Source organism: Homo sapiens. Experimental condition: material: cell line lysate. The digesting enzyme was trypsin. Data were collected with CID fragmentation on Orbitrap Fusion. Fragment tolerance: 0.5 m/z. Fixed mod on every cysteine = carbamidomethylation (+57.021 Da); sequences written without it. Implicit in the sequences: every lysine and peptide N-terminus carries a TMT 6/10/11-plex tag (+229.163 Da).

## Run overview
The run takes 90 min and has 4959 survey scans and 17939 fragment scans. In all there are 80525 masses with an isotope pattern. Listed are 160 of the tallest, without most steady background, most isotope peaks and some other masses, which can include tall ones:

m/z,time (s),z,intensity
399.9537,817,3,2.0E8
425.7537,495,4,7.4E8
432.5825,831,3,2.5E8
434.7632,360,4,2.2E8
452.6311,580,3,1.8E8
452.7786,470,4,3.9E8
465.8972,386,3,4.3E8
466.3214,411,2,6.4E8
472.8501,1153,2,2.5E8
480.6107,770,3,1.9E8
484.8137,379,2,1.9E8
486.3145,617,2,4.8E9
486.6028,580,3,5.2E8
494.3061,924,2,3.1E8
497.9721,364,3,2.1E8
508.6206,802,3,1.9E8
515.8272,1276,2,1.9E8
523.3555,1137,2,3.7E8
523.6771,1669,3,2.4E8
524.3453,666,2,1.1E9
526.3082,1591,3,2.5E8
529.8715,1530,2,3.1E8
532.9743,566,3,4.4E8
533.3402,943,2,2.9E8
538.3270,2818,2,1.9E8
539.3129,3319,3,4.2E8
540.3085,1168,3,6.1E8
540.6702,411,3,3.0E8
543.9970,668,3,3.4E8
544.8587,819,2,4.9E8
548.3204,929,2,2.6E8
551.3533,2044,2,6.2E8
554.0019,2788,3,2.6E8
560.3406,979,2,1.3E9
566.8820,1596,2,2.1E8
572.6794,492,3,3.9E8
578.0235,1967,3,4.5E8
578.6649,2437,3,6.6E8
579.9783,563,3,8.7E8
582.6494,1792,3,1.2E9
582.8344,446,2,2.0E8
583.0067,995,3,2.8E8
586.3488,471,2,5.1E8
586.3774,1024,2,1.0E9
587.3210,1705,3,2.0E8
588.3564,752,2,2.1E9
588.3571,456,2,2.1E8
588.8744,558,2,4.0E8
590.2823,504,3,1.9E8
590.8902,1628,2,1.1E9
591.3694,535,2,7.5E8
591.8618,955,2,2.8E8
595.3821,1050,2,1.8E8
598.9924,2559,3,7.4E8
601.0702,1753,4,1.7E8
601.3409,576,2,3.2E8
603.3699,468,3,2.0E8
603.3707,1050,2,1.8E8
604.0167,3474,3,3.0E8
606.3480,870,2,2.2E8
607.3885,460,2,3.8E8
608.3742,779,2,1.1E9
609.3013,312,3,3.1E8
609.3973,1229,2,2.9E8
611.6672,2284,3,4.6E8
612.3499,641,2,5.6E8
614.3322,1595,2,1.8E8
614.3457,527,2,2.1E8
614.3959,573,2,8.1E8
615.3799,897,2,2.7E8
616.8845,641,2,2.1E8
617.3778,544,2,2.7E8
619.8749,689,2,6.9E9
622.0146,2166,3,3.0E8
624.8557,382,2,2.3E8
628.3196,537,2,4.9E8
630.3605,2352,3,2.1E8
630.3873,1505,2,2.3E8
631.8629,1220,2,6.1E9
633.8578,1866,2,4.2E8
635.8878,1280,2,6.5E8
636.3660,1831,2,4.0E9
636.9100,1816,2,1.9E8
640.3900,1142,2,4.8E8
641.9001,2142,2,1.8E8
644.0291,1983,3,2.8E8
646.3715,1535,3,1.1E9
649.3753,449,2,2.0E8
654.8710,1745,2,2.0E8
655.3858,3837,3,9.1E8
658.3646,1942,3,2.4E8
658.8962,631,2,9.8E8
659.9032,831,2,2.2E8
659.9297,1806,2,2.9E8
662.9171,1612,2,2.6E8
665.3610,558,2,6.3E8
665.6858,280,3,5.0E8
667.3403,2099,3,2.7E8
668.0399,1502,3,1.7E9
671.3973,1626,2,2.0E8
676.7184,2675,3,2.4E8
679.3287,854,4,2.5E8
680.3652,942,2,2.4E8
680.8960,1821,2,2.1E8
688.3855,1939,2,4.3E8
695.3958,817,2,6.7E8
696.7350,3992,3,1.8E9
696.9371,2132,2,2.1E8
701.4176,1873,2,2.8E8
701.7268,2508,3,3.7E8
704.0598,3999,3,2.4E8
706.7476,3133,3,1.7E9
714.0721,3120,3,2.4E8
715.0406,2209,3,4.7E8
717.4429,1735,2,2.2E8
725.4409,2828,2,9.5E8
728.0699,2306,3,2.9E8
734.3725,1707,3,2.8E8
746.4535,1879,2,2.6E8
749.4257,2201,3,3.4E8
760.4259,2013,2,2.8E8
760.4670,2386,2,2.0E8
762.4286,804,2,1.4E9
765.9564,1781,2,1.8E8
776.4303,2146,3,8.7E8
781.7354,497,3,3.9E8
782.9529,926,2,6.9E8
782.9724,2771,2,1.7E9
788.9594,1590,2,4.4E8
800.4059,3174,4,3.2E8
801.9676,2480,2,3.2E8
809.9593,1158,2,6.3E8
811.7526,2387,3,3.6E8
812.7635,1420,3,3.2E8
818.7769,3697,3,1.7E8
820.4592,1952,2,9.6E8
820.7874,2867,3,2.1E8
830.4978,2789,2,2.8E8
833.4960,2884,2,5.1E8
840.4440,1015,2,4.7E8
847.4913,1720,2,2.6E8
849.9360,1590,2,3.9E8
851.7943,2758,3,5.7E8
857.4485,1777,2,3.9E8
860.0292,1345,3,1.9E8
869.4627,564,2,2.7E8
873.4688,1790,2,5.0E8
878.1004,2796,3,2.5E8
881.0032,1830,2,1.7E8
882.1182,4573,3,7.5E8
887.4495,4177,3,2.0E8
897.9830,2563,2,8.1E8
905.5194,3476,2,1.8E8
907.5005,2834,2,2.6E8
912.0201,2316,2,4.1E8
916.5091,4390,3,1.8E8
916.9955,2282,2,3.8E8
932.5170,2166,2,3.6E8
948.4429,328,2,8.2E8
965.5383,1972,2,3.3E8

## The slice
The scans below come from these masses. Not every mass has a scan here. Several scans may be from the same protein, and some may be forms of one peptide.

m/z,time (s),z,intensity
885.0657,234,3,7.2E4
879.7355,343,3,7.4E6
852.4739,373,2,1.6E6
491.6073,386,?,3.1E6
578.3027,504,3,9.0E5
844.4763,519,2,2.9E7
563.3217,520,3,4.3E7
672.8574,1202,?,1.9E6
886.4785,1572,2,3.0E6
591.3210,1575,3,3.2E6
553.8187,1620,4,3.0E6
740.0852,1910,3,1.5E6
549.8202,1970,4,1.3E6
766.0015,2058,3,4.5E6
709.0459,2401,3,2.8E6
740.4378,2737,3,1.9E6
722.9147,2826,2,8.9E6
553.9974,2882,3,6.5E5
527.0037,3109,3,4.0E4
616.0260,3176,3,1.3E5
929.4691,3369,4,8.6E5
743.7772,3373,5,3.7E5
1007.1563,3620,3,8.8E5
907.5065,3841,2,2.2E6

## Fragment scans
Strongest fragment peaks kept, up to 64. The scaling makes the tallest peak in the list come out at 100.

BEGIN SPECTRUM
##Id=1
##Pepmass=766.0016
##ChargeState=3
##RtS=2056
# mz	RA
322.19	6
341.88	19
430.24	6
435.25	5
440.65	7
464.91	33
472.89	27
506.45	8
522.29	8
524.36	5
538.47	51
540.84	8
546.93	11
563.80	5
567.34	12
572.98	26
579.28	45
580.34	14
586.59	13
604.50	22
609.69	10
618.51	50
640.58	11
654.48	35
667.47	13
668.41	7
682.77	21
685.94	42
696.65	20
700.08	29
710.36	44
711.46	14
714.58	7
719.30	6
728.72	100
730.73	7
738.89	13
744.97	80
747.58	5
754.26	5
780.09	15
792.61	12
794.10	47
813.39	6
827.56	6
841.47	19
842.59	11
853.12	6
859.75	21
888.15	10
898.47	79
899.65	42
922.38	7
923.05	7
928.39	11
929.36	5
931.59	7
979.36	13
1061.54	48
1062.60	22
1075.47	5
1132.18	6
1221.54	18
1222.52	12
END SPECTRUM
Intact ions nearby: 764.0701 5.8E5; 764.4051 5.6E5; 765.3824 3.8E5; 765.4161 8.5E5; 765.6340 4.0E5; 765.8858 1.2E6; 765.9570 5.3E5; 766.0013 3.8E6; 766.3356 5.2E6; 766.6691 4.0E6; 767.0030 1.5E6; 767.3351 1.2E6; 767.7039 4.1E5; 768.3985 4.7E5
Top hit: VTHDMDM[Oxidation]CYGMMGSLFR
Assignment confidence: fairly confident, 85%
Other contenders: VTHDM[Oxidation]DMCYGMMGSLFR [doubtful, 15%]
From: Cytosolic purine 5'-nucleotidase (NT5C2, P49902)
Marked peaks, taking the likeliest candidate:
* 322.19 = y2
* 341.88 = b4++
* 430.24 = b2
* 435.25 = y3
* 464.91 = b6++
* 522.29 = y4
* 538.47 = b7++
* 567.34 = b3
* 579.28 = y5
* 580.34 = y5 13C
* 618.51 = b8++
* 700.08 = b9++
* 710.36 = y6
* 711.46 = y6 13C
* 719.30 = b10-H2O++
* 728.72 = b10++
* 794.10 = b11++
* 813.39 = b5
* 841.47 = y7
* 842.59 = y7 13C
* 859.75 = b12++
* 888.15 = b13++
* 898.47 = y8
* 899.65 = y8 13C
* 922.38 = b14-H2O++
* 928.39 = b6
* 929.36 = b6 13C
* 931.59 = b14++
* 1061.54 = y9 or b16++
* 1075.47 = b7
* 1221.54 = y10
* 1222.52 = y10 13C

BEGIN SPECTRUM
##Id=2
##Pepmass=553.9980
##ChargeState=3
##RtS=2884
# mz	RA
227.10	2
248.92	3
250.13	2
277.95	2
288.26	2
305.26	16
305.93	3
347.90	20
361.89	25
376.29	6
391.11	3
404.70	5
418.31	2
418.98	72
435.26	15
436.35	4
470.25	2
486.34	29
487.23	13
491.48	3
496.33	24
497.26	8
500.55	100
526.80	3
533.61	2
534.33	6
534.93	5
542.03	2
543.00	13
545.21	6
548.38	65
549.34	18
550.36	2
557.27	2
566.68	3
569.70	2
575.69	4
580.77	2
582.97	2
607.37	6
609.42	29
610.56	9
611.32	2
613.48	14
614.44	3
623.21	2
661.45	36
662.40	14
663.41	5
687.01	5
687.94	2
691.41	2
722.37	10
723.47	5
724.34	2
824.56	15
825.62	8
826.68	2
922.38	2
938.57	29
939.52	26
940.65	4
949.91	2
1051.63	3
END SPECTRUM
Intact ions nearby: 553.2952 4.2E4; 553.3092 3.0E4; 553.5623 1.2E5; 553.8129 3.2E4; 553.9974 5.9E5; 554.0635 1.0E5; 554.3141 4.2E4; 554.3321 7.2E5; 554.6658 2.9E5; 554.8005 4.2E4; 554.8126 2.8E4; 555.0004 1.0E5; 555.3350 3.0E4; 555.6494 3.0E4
Top hit: EHLINYIIFLR
Assignment confidence: confident, 99%
From: Transmembrane protein 41B (TMEM41B, Q5BJD5)
Marked peaks:
* 288.26 = y2
* 305.26 = b3++
* 361.89 = b4++
* 418.31 = y3-NH3
* 418.98 = b5++
* 435.26 = y3
* 436.35 = y3 13C
* 496.33 = b2
* 497.26 = b2 13C
* 500.55 = b6++
* 548.38 = y4
* 549.34 = y4 13C
* 582.97 = y9++
* 609.42 = b3
* 610.56 = b3 13C
* 613.48 = b8++
* 661.45 = y5
* 662.40 = y5 13C
* 687.01 = b9++
* 722.37 = b4
* 723.47 = b4 13C
* 824.56 = y6
* 825.62 = y6 13C
* 938.57 = y7
* 1051.63 = y8

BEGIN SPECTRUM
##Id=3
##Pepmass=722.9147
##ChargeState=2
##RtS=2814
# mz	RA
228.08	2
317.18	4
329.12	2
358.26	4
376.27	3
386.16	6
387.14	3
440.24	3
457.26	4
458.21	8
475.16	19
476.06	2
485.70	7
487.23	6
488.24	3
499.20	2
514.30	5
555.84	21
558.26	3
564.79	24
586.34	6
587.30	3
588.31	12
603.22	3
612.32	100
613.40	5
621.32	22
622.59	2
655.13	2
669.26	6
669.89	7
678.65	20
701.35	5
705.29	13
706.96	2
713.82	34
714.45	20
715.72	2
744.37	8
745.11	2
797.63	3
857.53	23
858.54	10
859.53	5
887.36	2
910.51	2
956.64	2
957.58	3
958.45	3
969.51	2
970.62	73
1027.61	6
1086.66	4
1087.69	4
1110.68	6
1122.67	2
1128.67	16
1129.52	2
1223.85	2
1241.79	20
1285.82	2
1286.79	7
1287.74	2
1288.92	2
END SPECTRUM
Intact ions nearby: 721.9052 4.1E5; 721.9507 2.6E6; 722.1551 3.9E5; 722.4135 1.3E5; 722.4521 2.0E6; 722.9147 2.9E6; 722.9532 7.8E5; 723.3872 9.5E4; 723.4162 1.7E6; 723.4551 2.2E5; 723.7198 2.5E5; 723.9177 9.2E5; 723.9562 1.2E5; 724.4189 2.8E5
Top hit: QSLGELIGTLNA
Assignment confidence: confident, 99%
From: Triosephosphate isomerase (TPI1, P60174)
Marked peaks:
* 317.18 = y3
* 358.26 = b1
* 457.26 = y5-H2O
* 458.21 = y5-NH3
* 475.16 = y5
* 476.06 = y5 13C
* 558.26 = b3
* 588.31 = y6
* 701.35 = y7
* 713.82 = precursor-H2O++
* 744.37 = b5
* 857.53 = b6
* 858.54 = b6 13C
* 970.62 = b7
* 1027.61 = b8
* 1087.69 = y11
* 1110.68 = b9-H2O
* 1128.67 = b9
* 1129.52 = b9 13C
* 1223.85 = b10-H2O
* 1241.79 = b10

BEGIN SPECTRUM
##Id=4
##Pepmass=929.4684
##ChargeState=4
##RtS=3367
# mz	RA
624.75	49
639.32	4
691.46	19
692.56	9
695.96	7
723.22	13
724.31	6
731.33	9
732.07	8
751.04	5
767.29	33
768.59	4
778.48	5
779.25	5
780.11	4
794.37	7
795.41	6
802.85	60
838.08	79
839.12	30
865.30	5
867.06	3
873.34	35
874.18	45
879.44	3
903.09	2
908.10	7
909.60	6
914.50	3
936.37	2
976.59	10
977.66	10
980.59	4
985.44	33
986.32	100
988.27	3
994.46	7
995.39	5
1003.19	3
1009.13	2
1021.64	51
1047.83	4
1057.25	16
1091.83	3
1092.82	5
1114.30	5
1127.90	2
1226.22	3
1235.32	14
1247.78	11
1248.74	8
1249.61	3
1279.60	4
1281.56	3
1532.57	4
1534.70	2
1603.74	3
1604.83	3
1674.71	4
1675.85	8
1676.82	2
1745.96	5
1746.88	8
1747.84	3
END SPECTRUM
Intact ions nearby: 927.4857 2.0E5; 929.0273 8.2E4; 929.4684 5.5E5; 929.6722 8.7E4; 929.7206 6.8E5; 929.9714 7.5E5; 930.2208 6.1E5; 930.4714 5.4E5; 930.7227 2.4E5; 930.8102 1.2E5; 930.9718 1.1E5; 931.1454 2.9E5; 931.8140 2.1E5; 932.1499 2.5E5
Top hit: AASGEDSTEEALAAAAAPWEGGPVPGVDTSPFAK
Assignment confidence: fairly confident, 90%
From: WASH complex subunit 2C (WASHC2C, Q9Y4E1)
Marked peaks:
* 624.75 = y10++
* 691.46 = y4
* 692.56 = y4 13C
* 731.33 = b13++
* 751.04 = y13++
* 778.48 = y5
* 838.08 = b16++
* 873.34 = b17++
* 879.44 = y6
* 976.59 = y7-H2O or y17-H2O++
* 985.44 = y17++
* 994.46 = y7
* 995.39 = y7 13C
* 1247.78 = y10
* 1248.74 = y10 13C
* 1603.74 = b15
* 1604.83 = b15 13C
* 1674.71 = b16
* 1745.96 = b17

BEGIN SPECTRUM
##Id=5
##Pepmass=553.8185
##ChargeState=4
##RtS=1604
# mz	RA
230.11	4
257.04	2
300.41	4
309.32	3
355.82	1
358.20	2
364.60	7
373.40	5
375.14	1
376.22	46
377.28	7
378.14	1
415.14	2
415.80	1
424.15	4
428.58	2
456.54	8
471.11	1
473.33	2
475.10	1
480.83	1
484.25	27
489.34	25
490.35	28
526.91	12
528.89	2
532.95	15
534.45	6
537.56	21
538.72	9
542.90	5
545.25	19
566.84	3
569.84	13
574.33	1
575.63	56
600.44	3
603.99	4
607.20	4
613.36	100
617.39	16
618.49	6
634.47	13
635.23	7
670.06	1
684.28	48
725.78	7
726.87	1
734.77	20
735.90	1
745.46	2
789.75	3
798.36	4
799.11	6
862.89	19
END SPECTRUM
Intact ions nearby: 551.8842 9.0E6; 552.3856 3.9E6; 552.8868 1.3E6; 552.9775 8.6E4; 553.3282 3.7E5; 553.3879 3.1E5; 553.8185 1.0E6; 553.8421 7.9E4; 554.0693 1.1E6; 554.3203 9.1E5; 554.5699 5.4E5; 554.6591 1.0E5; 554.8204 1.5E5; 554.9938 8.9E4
Top hit: M[Oxidation]QHNVLVAEVTQQLK
Assignment confidence: confident, 99%
From: Cullin-3 (CUL3, Q13618)
Marked peaks:
* 309.32 = y3++
* 358.20 = y1-H2O
* 373.40 = y4++
* 376.22 = y1
* 489.34 = y2
* 534.45 = b7++
* 537.56 = y7++
* 569.84 = b8++
* 600.44 = y3-NH3
* 617.39 = y3
* 618.49 = y3 13C
* 634.47 = b9++
* 684.28 = b10++
* 734.77 = b11++
* 798.36 = b12++
* 862.89 = b13++

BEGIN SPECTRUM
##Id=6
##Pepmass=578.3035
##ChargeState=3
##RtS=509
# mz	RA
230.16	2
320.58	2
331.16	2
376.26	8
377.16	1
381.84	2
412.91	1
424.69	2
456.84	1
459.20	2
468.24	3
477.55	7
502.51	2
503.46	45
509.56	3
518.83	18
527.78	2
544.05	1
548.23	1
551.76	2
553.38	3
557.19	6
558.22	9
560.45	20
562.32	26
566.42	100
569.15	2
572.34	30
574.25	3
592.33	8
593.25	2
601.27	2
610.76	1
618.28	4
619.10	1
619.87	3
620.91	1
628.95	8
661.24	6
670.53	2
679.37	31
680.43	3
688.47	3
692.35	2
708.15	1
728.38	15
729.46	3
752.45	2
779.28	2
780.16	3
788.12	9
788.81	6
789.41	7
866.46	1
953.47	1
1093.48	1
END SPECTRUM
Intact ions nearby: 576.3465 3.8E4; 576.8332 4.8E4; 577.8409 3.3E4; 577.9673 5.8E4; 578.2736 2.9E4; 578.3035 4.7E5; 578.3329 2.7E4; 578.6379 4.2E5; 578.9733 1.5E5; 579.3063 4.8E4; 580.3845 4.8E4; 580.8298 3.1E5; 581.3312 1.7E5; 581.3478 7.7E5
Top hit: AYDLSSSTSDTK
Assignment confidence: confident, 99%
From: Very large A-kinase anchor protein (CRYBG3, Q68DQ2)
Marked peaks:
* 376.26 = y1
* 377.16 = y1 13C
* 459.20 = y2-H2O
* 468.24 = b7-H2O++
* 518.83 = b8-H2O++
* 527.78 = b8++
* 562.32 = b9-H2O++
* 572.34 = precursor-H2O+++
* 574.25 = y3-H2O
* 592.33 = y3
* 593.25 = y3 13C
* 619.87 = b10-H2O++
* 628.95 = b10++
* 679.37 = y4
* 680.43 = y4 13C
* 692.35 = b4
* 866.46 = b6
* 953.47 = b7

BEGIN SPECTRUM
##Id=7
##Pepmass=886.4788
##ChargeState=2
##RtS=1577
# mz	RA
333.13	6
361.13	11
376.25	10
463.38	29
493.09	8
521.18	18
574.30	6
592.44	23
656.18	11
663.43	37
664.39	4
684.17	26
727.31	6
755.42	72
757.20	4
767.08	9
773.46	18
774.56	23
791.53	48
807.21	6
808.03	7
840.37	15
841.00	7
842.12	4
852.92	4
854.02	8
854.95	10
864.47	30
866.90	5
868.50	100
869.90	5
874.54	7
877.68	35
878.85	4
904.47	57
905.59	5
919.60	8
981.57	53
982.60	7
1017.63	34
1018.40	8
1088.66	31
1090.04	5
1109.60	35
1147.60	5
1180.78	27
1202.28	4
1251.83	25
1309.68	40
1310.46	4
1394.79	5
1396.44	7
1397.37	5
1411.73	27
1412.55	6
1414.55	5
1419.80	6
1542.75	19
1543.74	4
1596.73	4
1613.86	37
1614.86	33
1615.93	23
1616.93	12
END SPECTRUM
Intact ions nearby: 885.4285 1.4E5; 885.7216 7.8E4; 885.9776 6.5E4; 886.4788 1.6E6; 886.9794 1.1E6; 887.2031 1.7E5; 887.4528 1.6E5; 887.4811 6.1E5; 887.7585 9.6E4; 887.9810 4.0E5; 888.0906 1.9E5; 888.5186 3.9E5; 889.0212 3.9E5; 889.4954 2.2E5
Top hit: MCYAIIQAESK
Assignment confidence: confident, 99%
From: MIF4G domain-containing protein (MIF4GD, A9UHW6)
Marked peaks:
* 333.13 = a1
* 361.13 = b1
* 376.25 = y1
* 463.38 = y2
* 521.18 = b2
* 574.30 = y3-H2O
* 592.44 = y3
* 663.43 = y4
* 664.39 = y4 13C
* 684.17 = b3
* 727.31 = a4
* 755.42 = b4
* 773.46 = y5-H2O
* 774.56 = y5-NH3
* 791.53 = y5
* 868.50 = b5
* 877.68 = precursor-H2O++
* 904.47 = y6
* 905.59 = y6 13C
* 981.57 = b6
* 982.60 = b6 13C
* 1017.63 = y7
* 1088.66 = y8
* 1109.60 = b7
* 1180.78 = b8
* 1251.83 = y9
* 1309.68 = b9
* 1394.79 = y10-NH3
* 1411.73 = y10
* 1412.55 = y10 13C

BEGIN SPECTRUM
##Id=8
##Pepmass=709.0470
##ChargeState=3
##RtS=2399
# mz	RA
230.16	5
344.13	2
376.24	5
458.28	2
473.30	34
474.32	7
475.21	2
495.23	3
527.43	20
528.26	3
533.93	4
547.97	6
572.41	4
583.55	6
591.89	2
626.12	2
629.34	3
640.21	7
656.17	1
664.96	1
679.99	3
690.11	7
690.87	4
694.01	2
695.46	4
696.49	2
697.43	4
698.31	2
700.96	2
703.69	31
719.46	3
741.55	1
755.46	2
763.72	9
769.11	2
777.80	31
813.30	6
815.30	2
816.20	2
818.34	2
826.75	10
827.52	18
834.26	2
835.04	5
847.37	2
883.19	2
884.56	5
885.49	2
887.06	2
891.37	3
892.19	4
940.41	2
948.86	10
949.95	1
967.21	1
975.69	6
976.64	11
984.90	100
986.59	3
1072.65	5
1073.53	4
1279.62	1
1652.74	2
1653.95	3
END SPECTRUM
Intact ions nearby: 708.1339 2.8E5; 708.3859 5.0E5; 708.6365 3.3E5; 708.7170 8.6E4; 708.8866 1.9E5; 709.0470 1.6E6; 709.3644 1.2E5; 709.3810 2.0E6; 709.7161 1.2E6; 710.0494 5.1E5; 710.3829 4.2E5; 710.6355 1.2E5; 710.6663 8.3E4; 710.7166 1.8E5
Top hit: not identified

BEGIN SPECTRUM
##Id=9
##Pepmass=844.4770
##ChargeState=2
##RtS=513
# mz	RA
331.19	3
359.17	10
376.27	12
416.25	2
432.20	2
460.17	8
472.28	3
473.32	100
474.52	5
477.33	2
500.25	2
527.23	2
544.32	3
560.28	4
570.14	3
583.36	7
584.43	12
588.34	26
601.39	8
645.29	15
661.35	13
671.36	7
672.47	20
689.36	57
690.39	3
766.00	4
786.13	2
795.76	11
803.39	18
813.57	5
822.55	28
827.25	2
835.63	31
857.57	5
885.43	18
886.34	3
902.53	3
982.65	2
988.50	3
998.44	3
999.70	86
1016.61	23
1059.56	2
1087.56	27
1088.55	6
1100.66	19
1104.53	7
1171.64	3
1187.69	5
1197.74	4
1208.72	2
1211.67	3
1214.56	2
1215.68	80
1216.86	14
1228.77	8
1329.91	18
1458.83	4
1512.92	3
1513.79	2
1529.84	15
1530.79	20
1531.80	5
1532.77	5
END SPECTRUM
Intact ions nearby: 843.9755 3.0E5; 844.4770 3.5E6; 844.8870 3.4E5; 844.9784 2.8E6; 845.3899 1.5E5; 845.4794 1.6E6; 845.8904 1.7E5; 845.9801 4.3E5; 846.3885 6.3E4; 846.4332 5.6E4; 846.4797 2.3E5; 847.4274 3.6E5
Top hit: ETQTPVMAQPK
Assignment confidence: confident, 99%
From: Isoform 2B of Cytoplasmic dynein 1 intermediate chain 2 (DYNC1I2, Q13409-2) (or a close relative)
Marked peaks:
* 331.19 = a1
* 359.17 = b1
* 376.27 = y1
* 432.20 = a2
* 460.17 = b2
* 473.32 = y2
* 560.28 = a3
* 583.36 = y3-H2O
* 584.43 = y3-NH3
* 588.34 = b3
* 601.39 = y3
* 661.35 = a4
* 671.36 = b4-H2O
* 672.47 = y4
* 689.36 = b4
* 690.39 = b4 13C
* 803.39 = y5
* 835.63 = precursor-H2O++
* 857.57 = a6
* 885.43 = b6
* 886.34 = b6 13C
* 902.53 = y6
* 982.65 = y7-NH3
* 988.50 = a7
* 998.44 = b7-H2O
* 999.70 = y7
* 1016.61 = b7
* 1059.56 = a8
* 1087.56 = b8
* 1088.55 = b8 13C
* 1100.66 = y8
* 1187.69 = a9
* 1197.74 = b9-H2O
* 1211.67 = y9-NH3
* 1215.68 = b9
* 1216.86 = b9 13C
* 1228.77 = y9
* 1329.91 = y10

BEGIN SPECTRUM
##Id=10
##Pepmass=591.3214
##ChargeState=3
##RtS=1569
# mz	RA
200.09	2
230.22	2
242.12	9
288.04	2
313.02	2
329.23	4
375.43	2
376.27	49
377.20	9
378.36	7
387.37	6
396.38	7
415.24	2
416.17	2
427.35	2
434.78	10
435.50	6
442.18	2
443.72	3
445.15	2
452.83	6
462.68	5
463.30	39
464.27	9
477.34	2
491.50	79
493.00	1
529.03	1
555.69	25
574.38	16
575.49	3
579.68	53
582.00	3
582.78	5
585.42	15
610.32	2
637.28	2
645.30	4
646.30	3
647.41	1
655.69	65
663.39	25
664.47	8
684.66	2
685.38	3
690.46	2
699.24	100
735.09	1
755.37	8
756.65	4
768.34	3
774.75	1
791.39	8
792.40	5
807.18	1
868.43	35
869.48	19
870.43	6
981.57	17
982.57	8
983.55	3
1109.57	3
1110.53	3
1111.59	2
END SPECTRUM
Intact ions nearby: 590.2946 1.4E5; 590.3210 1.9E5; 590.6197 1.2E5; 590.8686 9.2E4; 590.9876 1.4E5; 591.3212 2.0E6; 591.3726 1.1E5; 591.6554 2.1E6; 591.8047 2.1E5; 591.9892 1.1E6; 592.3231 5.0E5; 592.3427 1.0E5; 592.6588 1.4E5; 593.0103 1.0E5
The same neutral mass as scan 7, in a different charge state and at about the same time. Shared peaks include that scan's b4, b5, b6, b7, y1, y2, y4 and y5.
Top hit: MCYAIIQAESK
Assignment confidence: confident, 99%
From: MIF4G domain-containing protein (MIF4GD, A9UHW6)
Marked peaks:
* 376.27 = y1
* 377.20 = y1 13C
* 387.37 = y5-H2O++
* 396.38 = y5++
* 434.78 = b5++
* 452.83 = y6++
* 463.30 = y2
* 464.27 = y2 13C
* 491.50 = b6++
* 555.69 = b7++
* 574.38 = y3-H2O
* 575.49 = y3-H2O 13C
* 582.00 = b8-H2O++
* 585.42 = precursor-H2O+++
* 645.30 = y4-H2O
* 655.69 = b9++
* 663.39 = y4
* 664.47 = y4 13C
* 699.24 = b10++
* 755.37 = b4
* 791.39 = y5
* 792.40 = y5 13C
* 868.43 = b5
* 869.48 = b5 13C
* 981.57 = b6
* 982.57 = b6 13C
* 1109.57 = b7

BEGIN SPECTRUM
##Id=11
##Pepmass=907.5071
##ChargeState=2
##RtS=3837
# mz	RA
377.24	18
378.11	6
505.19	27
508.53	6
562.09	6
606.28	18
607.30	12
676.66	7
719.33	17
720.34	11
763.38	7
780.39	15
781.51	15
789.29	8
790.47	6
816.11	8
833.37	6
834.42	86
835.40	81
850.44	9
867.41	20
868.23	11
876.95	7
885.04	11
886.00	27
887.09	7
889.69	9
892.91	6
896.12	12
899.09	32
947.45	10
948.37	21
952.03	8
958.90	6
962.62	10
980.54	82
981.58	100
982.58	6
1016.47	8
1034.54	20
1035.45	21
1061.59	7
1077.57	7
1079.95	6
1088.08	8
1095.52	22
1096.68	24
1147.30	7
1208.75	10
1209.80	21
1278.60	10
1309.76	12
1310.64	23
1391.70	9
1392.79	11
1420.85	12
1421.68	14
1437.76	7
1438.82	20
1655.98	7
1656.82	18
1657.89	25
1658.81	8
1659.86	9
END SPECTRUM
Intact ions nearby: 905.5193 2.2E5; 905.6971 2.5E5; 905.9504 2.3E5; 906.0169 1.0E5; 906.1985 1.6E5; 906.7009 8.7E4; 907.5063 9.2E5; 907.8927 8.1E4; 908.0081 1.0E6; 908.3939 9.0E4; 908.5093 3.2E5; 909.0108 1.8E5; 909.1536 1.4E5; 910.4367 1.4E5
Top hit: FQTIDLSPFLFTR
Assignment confidence: confident, 99%
From: FAD-dependent oxidoreductase domain-containing protein 1 (FOXRED1, Q96CU9)
Marked peaks:
* 377.24 = b1
* 378.11 = b1 13C
* 505.19 = b2
* 606.28 = b3
* 719.33 = b4 or y12++
* 763.38 = y6-NH3
* 780.39 = y6
* 834.42 = b5
* 850.44 = y7-NH3
* 867.41 = y7
* 868.23 = y7 13C
* 947.45 = b6
* 980.54 = y8
* 1016.47 = b7-H2O
* 1034.54 = b7
* 1077.57 = y9-H2O
* 1095.52 = y9
* 1208.75 = y10
* 1278.60 = b9
* 1309.76 = y11
* 1391.70 = b10
* 1437.76 = y12

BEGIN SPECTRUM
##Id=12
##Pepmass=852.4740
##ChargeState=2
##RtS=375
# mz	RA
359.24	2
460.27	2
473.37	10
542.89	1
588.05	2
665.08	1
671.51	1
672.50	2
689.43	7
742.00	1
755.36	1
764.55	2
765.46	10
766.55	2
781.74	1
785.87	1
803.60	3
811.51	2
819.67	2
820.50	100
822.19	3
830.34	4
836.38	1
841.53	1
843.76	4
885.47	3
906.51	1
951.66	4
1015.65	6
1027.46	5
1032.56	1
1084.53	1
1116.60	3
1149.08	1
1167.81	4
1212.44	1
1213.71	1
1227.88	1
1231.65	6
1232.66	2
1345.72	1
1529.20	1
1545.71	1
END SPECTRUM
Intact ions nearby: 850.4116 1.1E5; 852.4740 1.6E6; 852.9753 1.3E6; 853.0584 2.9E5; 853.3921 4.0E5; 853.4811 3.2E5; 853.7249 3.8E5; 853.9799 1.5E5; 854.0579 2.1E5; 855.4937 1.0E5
Against scan 9, this peptide measures about 15.99 Da heavier. The peaks in common include scan 9's b4, b6, y2 and y4. Moved by the same mass: scan 9's b7 to 1032.56, b9 to 1231.65, y7 to 1015.65, y8 to 1116.60.
Top hit: ETQTPVM[Oxidation]AQPK
Assignment confidence: confident, 99%
From: Isoform 2B of Cytoplasmic dynein 1 intermediate chain 2 (DYNC1I2, Q13409-2) (or a close relative)
Marked peaks:
* 473.37 = y2
* 672.50 = y4
* 689.43 = b4
* 885.47 = b6
* 1015.65 = y7
* 1032.56 = b7
* 1116.60 = y8
* 1231.65 = b9
* 1232.66 = b9 13C

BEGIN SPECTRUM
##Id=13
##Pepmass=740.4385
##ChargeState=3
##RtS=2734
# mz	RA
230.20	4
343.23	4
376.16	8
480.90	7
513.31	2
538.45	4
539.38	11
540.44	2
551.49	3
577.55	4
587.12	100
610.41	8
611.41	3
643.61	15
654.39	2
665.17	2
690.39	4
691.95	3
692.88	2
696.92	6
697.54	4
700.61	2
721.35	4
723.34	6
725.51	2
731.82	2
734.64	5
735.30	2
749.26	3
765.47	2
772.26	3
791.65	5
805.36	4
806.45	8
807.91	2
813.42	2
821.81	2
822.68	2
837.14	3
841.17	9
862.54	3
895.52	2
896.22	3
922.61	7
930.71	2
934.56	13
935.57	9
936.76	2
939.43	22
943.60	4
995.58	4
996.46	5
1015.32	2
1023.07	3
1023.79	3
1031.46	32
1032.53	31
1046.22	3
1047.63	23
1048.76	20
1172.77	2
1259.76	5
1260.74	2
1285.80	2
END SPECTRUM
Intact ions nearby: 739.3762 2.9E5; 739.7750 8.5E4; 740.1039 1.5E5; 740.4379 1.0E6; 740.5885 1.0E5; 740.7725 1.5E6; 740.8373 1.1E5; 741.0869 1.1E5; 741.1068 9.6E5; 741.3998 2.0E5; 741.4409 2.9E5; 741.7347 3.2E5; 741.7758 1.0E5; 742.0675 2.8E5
Top hit: LSFLNRPDLPNLAYK
Assignment confidence: confident, 99%
From: Palmitoyl-protein thioesterase ABHD10, mitochondrial (ABHD10, Q9NUJ1)
Marked peaks:
* 343.23 = b1
* 376.16 = y1
* 480.90 = b6++
* 539.38 = y2
* 540.44 = y2 13C
* 587.12 = b8++
* 610.41 = y3
* 611.41 = y3 13C
* 643.61 = b9++
* 690.39 = b4
* 691.95 = b10++
* 723.34 = y4
* 841.17 = b13++
* 922.61 = b14++
* 934.56 = y6
* 935.57 = y6 13C
* 939.43 = y14++
* 943.60 = b6-NH3
* 1047.63 = y7
* 1172.77 = b8
* 1259.76 = y9
* 1260.74 = y9 13C
* 1285.80 = b9

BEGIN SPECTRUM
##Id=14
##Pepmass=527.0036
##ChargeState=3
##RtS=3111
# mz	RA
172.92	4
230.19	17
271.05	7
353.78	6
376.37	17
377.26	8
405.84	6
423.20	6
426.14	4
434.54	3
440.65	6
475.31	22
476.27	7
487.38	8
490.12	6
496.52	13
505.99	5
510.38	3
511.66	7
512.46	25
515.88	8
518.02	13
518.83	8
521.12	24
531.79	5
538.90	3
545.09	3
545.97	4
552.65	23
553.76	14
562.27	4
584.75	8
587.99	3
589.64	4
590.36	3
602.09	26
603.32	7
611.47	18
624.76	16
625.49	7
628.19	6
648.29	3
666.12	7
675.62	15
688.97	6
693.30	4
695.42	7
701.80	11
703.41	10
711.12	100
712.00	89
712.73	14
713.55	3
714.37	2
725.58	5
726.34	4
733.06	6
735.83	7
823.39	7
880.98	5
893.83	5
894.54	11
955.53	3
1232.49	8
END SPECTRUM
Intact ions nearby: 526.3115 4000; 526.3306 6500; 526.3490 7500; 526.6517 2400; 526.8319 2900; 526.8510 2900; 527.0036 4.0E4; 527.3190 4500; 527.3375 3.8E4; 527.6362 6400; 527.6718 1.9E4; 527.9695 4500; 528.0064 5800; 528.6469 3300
Top hit: no confident match

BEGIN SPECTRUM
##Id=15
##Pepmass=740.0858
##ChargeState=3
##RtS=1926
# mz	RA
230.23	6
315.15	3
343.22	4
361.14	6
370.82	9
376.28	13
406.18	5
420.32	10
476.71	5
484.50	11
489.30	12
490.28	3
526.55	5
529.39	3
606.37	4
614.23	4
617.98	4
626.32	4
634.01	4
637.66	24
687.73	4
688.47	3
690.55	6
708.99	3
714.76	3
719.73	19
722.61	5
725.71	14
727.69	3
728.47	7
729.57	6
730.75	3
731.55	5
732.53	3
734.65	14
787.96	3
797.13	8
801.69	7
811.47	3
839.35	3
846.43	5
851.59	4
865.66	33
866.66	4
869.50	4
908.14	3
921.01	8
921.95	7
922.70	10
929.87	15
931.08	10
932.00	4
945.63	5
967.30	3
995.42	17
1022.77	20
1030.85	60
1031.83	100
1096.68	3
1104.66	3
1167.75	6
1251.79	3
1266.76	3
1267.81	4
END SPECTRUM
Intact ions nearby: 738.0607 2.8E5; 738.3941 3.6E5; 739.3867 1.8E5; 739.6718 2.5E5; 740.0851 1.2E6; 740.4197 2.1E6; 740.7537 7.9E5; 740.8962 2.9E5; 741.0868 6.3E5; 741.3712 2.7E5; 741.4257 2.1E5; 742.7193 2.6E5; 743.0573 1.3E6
Against scan 5, the neutral mass is about 5.99 Da heavier. Recurring here: that scan's y1. Moved by the same mass, divided by the ion's charge: that scan's b9++ to 637.66, b12++ to 801.69.
Top hit: MQHNVLVAEVTQQLK and a sodium ion in place of a proton (+21.982 Da), position not fixed by the fragments
Assignment confidence: fairly confident, 90%
From: Cullin-3 (CUL3, Q13618)
Marked peaks:
* 361.14 = b1
* 370.82 = b4++
* 376.28 = y1
* 420.32 = b5++
* 489.30 = y2 or b2
* 526.55 = b7++
* 626.32 = b3
* 634.01 = y9++
* 637.66 = b9++
* 690.55 = y10++
* 797.13 = y12++
* 801.69 = b12++
* 839.35 = b5
* 846.43 = y5
* 865.66 = y13++ or b13++
* 921.01 = y14-NH3++ or y14-H2O++
* 929.87 = y14++
* 945.63 = y6
* 1096.68 = y7
* 1104.66 = b8-H2O
* 1167.75 = y8
* 1266.76 = y9

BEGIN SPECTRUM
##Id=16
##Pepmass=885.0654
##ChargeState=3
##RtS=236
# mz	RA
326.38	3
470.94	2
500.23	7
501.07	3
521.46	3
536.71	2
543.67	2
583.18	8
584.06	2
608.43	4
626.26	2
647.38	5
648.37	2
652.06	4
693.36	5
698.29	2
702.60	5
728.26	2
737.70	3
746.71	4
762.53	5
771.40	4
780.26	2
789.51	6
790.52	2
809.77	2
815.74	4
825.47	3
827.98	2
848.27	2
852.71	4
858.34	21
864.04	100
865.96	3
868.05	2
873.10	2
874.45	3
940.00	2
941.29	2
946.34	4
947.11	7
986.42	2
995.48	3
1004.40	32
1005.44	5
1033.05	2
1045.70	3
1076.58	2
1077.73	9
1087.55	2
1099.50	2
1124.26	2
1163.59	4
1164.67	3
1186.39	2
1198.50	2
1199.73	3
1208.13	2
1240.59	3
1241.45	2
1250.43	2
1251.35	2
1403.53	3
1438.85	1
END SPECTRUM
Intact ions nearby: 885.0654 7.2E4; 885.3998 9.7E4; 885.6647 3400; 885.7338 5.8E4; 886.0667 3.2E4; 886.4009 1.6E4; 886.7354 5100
Top hit: DRNENEVESTSSANEDM[Oxidation]PVER
Assignment confidence: confident, 99%
From: Retinoic acid receptor RXR-alpha (RXRA, P19793)
Marked peaks:
* 500.23 = y4
* 501.07 = y4 13C
* 608.43 = b8++
* 647.38 = y5
* 648.37 = y5 13C
* 652.06 = b9++
* 702.60 = b10++
* 762.53 = y6
* 789.51 = b12++
* 858.34 = b5
* 874.45 = y7-NH3
* 1004.40 = b16++
* 1076.58 = y9
* 1077.73 = b17++
* 1163.59 = y10
* 1164.67 = y10 13C
* 1403.53 = b10

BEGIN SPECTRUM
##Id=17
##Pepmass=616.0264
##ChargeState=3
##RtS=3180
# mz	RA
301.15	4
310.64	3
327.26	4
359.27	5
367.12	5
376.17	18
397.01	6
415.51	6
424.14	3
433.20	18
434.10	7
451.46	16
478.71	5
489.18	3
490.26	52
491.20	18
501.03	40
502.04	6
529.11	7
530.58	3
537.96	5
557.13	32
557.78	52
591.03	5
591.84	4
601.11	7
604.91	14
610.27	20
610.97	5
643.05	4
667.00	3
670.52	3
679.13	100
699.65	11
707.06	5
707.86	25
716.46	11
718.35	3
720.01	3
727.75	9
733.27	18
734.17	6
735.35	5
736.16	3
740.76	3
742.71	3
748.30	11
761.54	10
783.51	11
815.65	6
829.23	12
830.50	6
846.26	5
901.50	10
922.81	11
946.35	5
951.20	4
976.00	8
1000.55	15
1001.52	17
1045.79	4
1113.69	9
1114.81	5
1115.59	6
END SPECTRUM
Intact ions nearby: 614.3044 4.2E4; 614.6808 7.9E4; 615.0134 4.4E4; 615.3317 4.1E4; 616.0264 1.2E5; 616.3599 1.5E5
Top hit: LWPFQVINEGGK
Assignment confidence: confident, 99%
From: Heat shock 70 kDa protein 1-like (HSPA1L, P34931)
Marked peaks:
* 367.12 = y5++
* 376.17 = y1
* 433.20 = y2
* 434.10 = y2 13C
* 490.26 = y3
* 491.20 = y3 13C
* 501.03 = b6++
* 557.78 = b7++
* 610.27 = precursor-H2O+++
* 610.97 = y9++
* 679.13 = b9++
* 707.86 = b10++
* 733.27 = y5
* 734.17 = y5 13C
* 901.50 = b5
* 1000.55 = b6
* 1113.69 = b7
* 1114.81 = b7 13C

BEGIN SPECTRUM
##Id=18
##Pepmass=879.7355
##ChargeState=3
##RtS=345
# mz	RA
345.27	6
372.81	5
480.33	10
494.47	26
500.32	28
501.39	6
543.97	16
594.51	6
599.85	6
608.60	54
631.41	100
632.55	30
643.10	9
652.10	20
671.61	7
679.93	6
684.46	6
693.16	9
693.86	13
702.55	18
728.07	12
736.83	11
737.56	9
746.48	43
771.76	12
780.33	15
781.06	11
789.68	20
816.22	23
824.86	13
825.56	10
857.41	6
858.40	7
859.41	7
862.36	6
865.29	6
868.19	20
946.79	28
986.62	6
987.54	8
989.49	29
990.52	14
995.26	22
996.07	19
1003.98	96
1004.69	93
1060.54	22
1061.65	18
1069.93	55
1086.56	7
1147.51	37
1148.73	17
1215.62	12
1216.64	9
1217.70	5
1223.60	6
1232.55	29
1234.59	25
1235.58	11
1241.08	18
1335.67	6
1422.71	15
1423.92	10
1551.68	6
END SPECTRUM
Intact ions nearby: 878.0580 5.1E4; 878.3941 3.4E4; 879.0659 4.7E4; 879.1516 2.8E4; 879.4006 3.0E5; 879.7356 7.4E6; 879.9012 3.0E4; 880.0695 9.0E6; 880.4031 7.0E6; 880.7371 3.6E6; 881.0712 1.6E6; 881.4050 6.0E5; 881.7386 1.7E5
Against scan 16, this peptide measures about 15.99 Da lighter. The peaks in common include that scan's b8++, b9++, b10++, b12++, b16++ and y4. Shifted by that mass, divided by the ion's charge: that scan's b17++ to 1069.93, y5 to 631.41, y6 to 746.48, y9 to 1060.54, y10 to 1147.51.
Top hit: DRNENEVESTSSANEDMPVER
Assignment confidence: confident, 99%
From: Retinoic acid receptor RXR-alpha (RXRA, P19793)
Marked peaks:
* 345.27 = b1
* 372.81 = b4++
* 494.47 = b6++
* 500.32 = y4
* 501.39 = b2
* 543.97 = b7++
* 608.60 = b8++
* 631.41 = y5
* 632.55 = y5 13C
* 652.10 = b9++
* 702.55 = b10++
* 736.83 = b11-H2O++
* 746.48 = y6
* 780.33 = b12-H2O++
* 789.68 = b12++
* 824.86 = b13++
* 857.41 = y7-H2O
* 946.79 = b15++
* 987.54 = b6
* 989.49 = y8
* 990.52 = y8 13C
* 1003.98 = b16++
* 1060.54 = y9
* 1061.65 = y9 13C
* 1069.93 = b17++
* 1086.56 = b7
* 1147.51 = y10
* 1215.62 = b8
* 1216.64 = b8 13C
* 1234.59 = y11
* 1235.58 = y11 13C
* 1335.67 = y12
* 1422.71 = y13
* 1551.68 = y14

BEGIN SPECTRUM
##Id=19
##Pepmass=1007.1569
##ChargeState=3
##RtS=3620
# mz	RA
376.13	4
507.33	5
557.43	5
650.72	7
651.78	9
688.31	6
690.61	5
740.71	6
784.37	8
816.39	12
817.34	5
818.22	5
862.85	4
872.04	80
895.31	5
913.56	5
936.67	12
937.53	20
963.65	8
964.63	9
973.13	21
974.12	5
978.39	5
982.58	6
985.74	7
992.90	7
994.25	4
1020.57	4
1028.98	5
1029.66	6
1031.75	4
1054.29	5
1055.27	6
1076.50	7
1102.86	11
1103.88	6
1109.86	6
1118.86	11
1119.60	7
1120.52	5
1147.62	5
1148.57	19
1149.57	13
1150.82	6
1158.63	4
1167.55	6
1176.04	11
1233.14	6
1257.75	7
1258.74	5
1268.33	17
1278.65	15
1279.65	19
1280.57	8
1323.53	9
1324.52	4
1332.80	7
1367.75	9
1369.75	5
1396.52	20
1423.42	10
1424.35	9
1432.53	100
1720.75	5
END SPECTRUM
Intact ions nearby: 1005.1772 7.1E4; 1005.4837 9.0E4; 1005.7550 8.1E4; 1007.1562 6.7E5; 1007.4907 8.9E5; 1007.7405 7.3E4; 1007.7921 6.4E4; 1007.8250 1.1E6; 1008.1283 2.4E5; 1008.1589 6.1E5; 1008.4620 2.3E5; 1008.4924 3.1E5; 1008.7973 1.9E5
Top hit: GAQAMQFGQPLVFDMAYENYMK with a sodium ion in place of a proton (+21.982 Da); the site is not settled
Assignment confidence: fairly confident, 90%
From: tRNA methyltransferase 10 homolog C (TRMT10C, Q7L0Y3)
Marked peaks:
* 376.13 = y1
* 507.33 = y2
* 557.43 = b4
* 688.31 = b5
* 784.37 = y4
* 816.39 = b6
* 817.34 = b6 13C
* 913.56 = y5
* 936.67 = y13++
* 963.65 = b16-H2O++ or b7
* 1020.57 = b8
* 1028.98 = y15++
* 1076.50 = y6
* 1102.86 = y16++
* 1118.86 = b18++
* 1147.62 = y7
* 1148.57 = b9
* 1149.57 = b9 13C
* 1176.04 = b19++
* 1278.65 = y8

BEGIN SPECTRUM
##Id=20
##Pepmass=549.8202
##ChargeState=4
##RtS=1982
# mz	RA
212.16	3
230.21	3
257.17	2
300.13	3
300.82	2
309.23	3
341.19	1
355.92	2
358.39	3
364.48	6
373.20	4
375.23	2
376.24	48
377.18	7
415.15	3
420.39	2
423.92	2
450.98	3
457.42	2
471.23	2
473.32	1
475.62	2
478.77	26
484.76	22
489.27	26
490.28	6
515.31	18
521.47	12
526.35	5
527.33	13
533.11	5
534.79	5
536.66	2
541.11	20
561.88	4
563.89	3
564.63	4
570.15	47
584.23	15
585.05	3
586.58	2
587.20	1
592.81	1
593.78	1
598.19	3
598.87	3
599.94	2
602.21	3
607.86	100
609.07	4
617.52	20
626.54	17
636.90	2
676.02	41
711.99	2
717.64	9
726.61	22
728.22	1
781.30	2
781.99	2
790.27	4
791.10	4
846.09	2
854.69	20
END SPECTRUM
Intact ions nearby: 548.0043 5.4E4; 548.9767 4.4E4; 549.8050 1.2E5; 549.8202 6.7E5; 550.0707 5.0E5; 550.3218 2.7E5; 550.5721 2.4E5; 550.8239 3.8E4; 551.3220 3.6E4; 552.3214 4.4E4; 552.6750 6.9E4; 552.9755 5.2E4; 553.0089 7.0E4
Relative to scan 5, the neutral mass is about 15.99 Da lighter. The peaks in common include scan 5's y1 and y3. Shifted by that mass, divided by the ion's charge: that scan's b7++ to 526.35, b8++ to 561.88, b9++ to 626.54, b10++ to 676.02, b11++ to 726.61.
Top hit: MQHNVLVAEVTQQLK
Assignment confidence: confident, 99%
From: Cullin-3 (CUL3, Q13618)
Marked peaks:
* 376.24 = y1
* 377.18 = y1 13C
* 489.27 = y2 or b2
* 526.35 = b7++
* 561.88 = b8++
* 570.15 = y13+++
* 617.52 = y3
* 626.54 = b9++
* 676.02 = b10++
* 717.64 = b11-H2O++
* 726.61 = b11++
* 854.69 = y13++ or b13++

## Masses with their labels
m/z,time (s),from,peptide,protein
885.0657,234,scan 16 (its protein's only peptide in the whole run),DRNENEVESTSSANEDM[Oxidation]PVER,RXRA (rests on one peptide)
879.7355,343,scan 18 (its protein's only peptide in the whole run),DRNENEVESTSSANEDMPVER,RXRA (rests on one peptide)
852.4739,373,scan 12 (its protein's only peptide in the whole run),ETQTPVM[Oxidation]AQPK,DYNC1I2 (or a close relative) (rests on one peptide)
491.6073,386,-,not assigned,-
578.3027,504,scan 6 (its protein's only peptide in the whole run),AYDLSSSTSDTK,CRYBG3 (rests on one peptide)
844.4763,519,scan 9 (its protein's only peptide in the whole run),ETQTPVMAQPK,DYNC1I2 (or a close relative) (rests on one peptide)
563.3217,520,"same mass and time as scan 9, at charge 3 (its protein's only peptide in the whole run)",ETQTPVMAQPK,DYNC1I2 (or a close relative) (rests on one peptide)
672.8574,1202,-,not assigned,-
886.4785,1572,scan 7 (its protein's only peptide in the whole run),MCYAIIQAESK,MIF4GD (rests on one peptide)
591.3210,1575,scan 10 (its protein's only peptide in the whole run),MCYAIIQAESK,MIF4GD (rests on one peptide)
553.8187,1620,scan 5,M[Oxidation]QHNVLVAEVTQQLK,CUL3
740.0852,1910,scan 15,"MQHNVLVAEVTQQLK, carrying a sodium ion in place of a proton (+21.982 Da) at an undetermined site",CUL3
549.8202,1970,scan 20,MQHNVLVAEVTQQLK,CUL3
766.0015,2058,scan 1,VTHDMDM[Oxidation]CYGMMGSLFR (site uncertain),NT5C2
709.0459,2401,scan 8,not assigned,-
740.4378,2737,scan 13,LSFLNRPDLPNLAYK,ABHD10
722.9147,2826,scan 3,QSLGELIGTLNA,TPI1
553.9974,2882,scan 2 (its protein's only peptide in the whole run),EHLINYIIFLR,TMEM41B (rests on one peptide)
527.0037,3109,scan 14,not assigned,-
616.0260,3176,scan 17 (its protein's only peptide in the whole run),LWPFQVINEGGK,HSPA1L (rests on one peptide)
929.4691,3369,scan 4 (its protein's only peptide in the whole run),AASGEDSTEEALAAAAAPWEGGPVPGVDTSPFAK,WASHC2C (rests on one peptide)
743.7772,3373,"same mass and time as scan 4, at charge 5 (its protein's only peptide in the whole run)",AASGEDSTEEALAAAAAPWEGGPVPGVDTSPFAK,WASHC2C (rests on one peptide)
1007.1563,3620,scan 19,GAQAMQFGQPLVFDMAYENYMK with a sodium ion in place of a proton (+21.982 Da) (unlocalised),TRMT10C
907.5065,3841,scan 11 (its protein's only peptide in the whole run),FQTIDLSPFLFTR,FOXRED1 (rests on one peptide)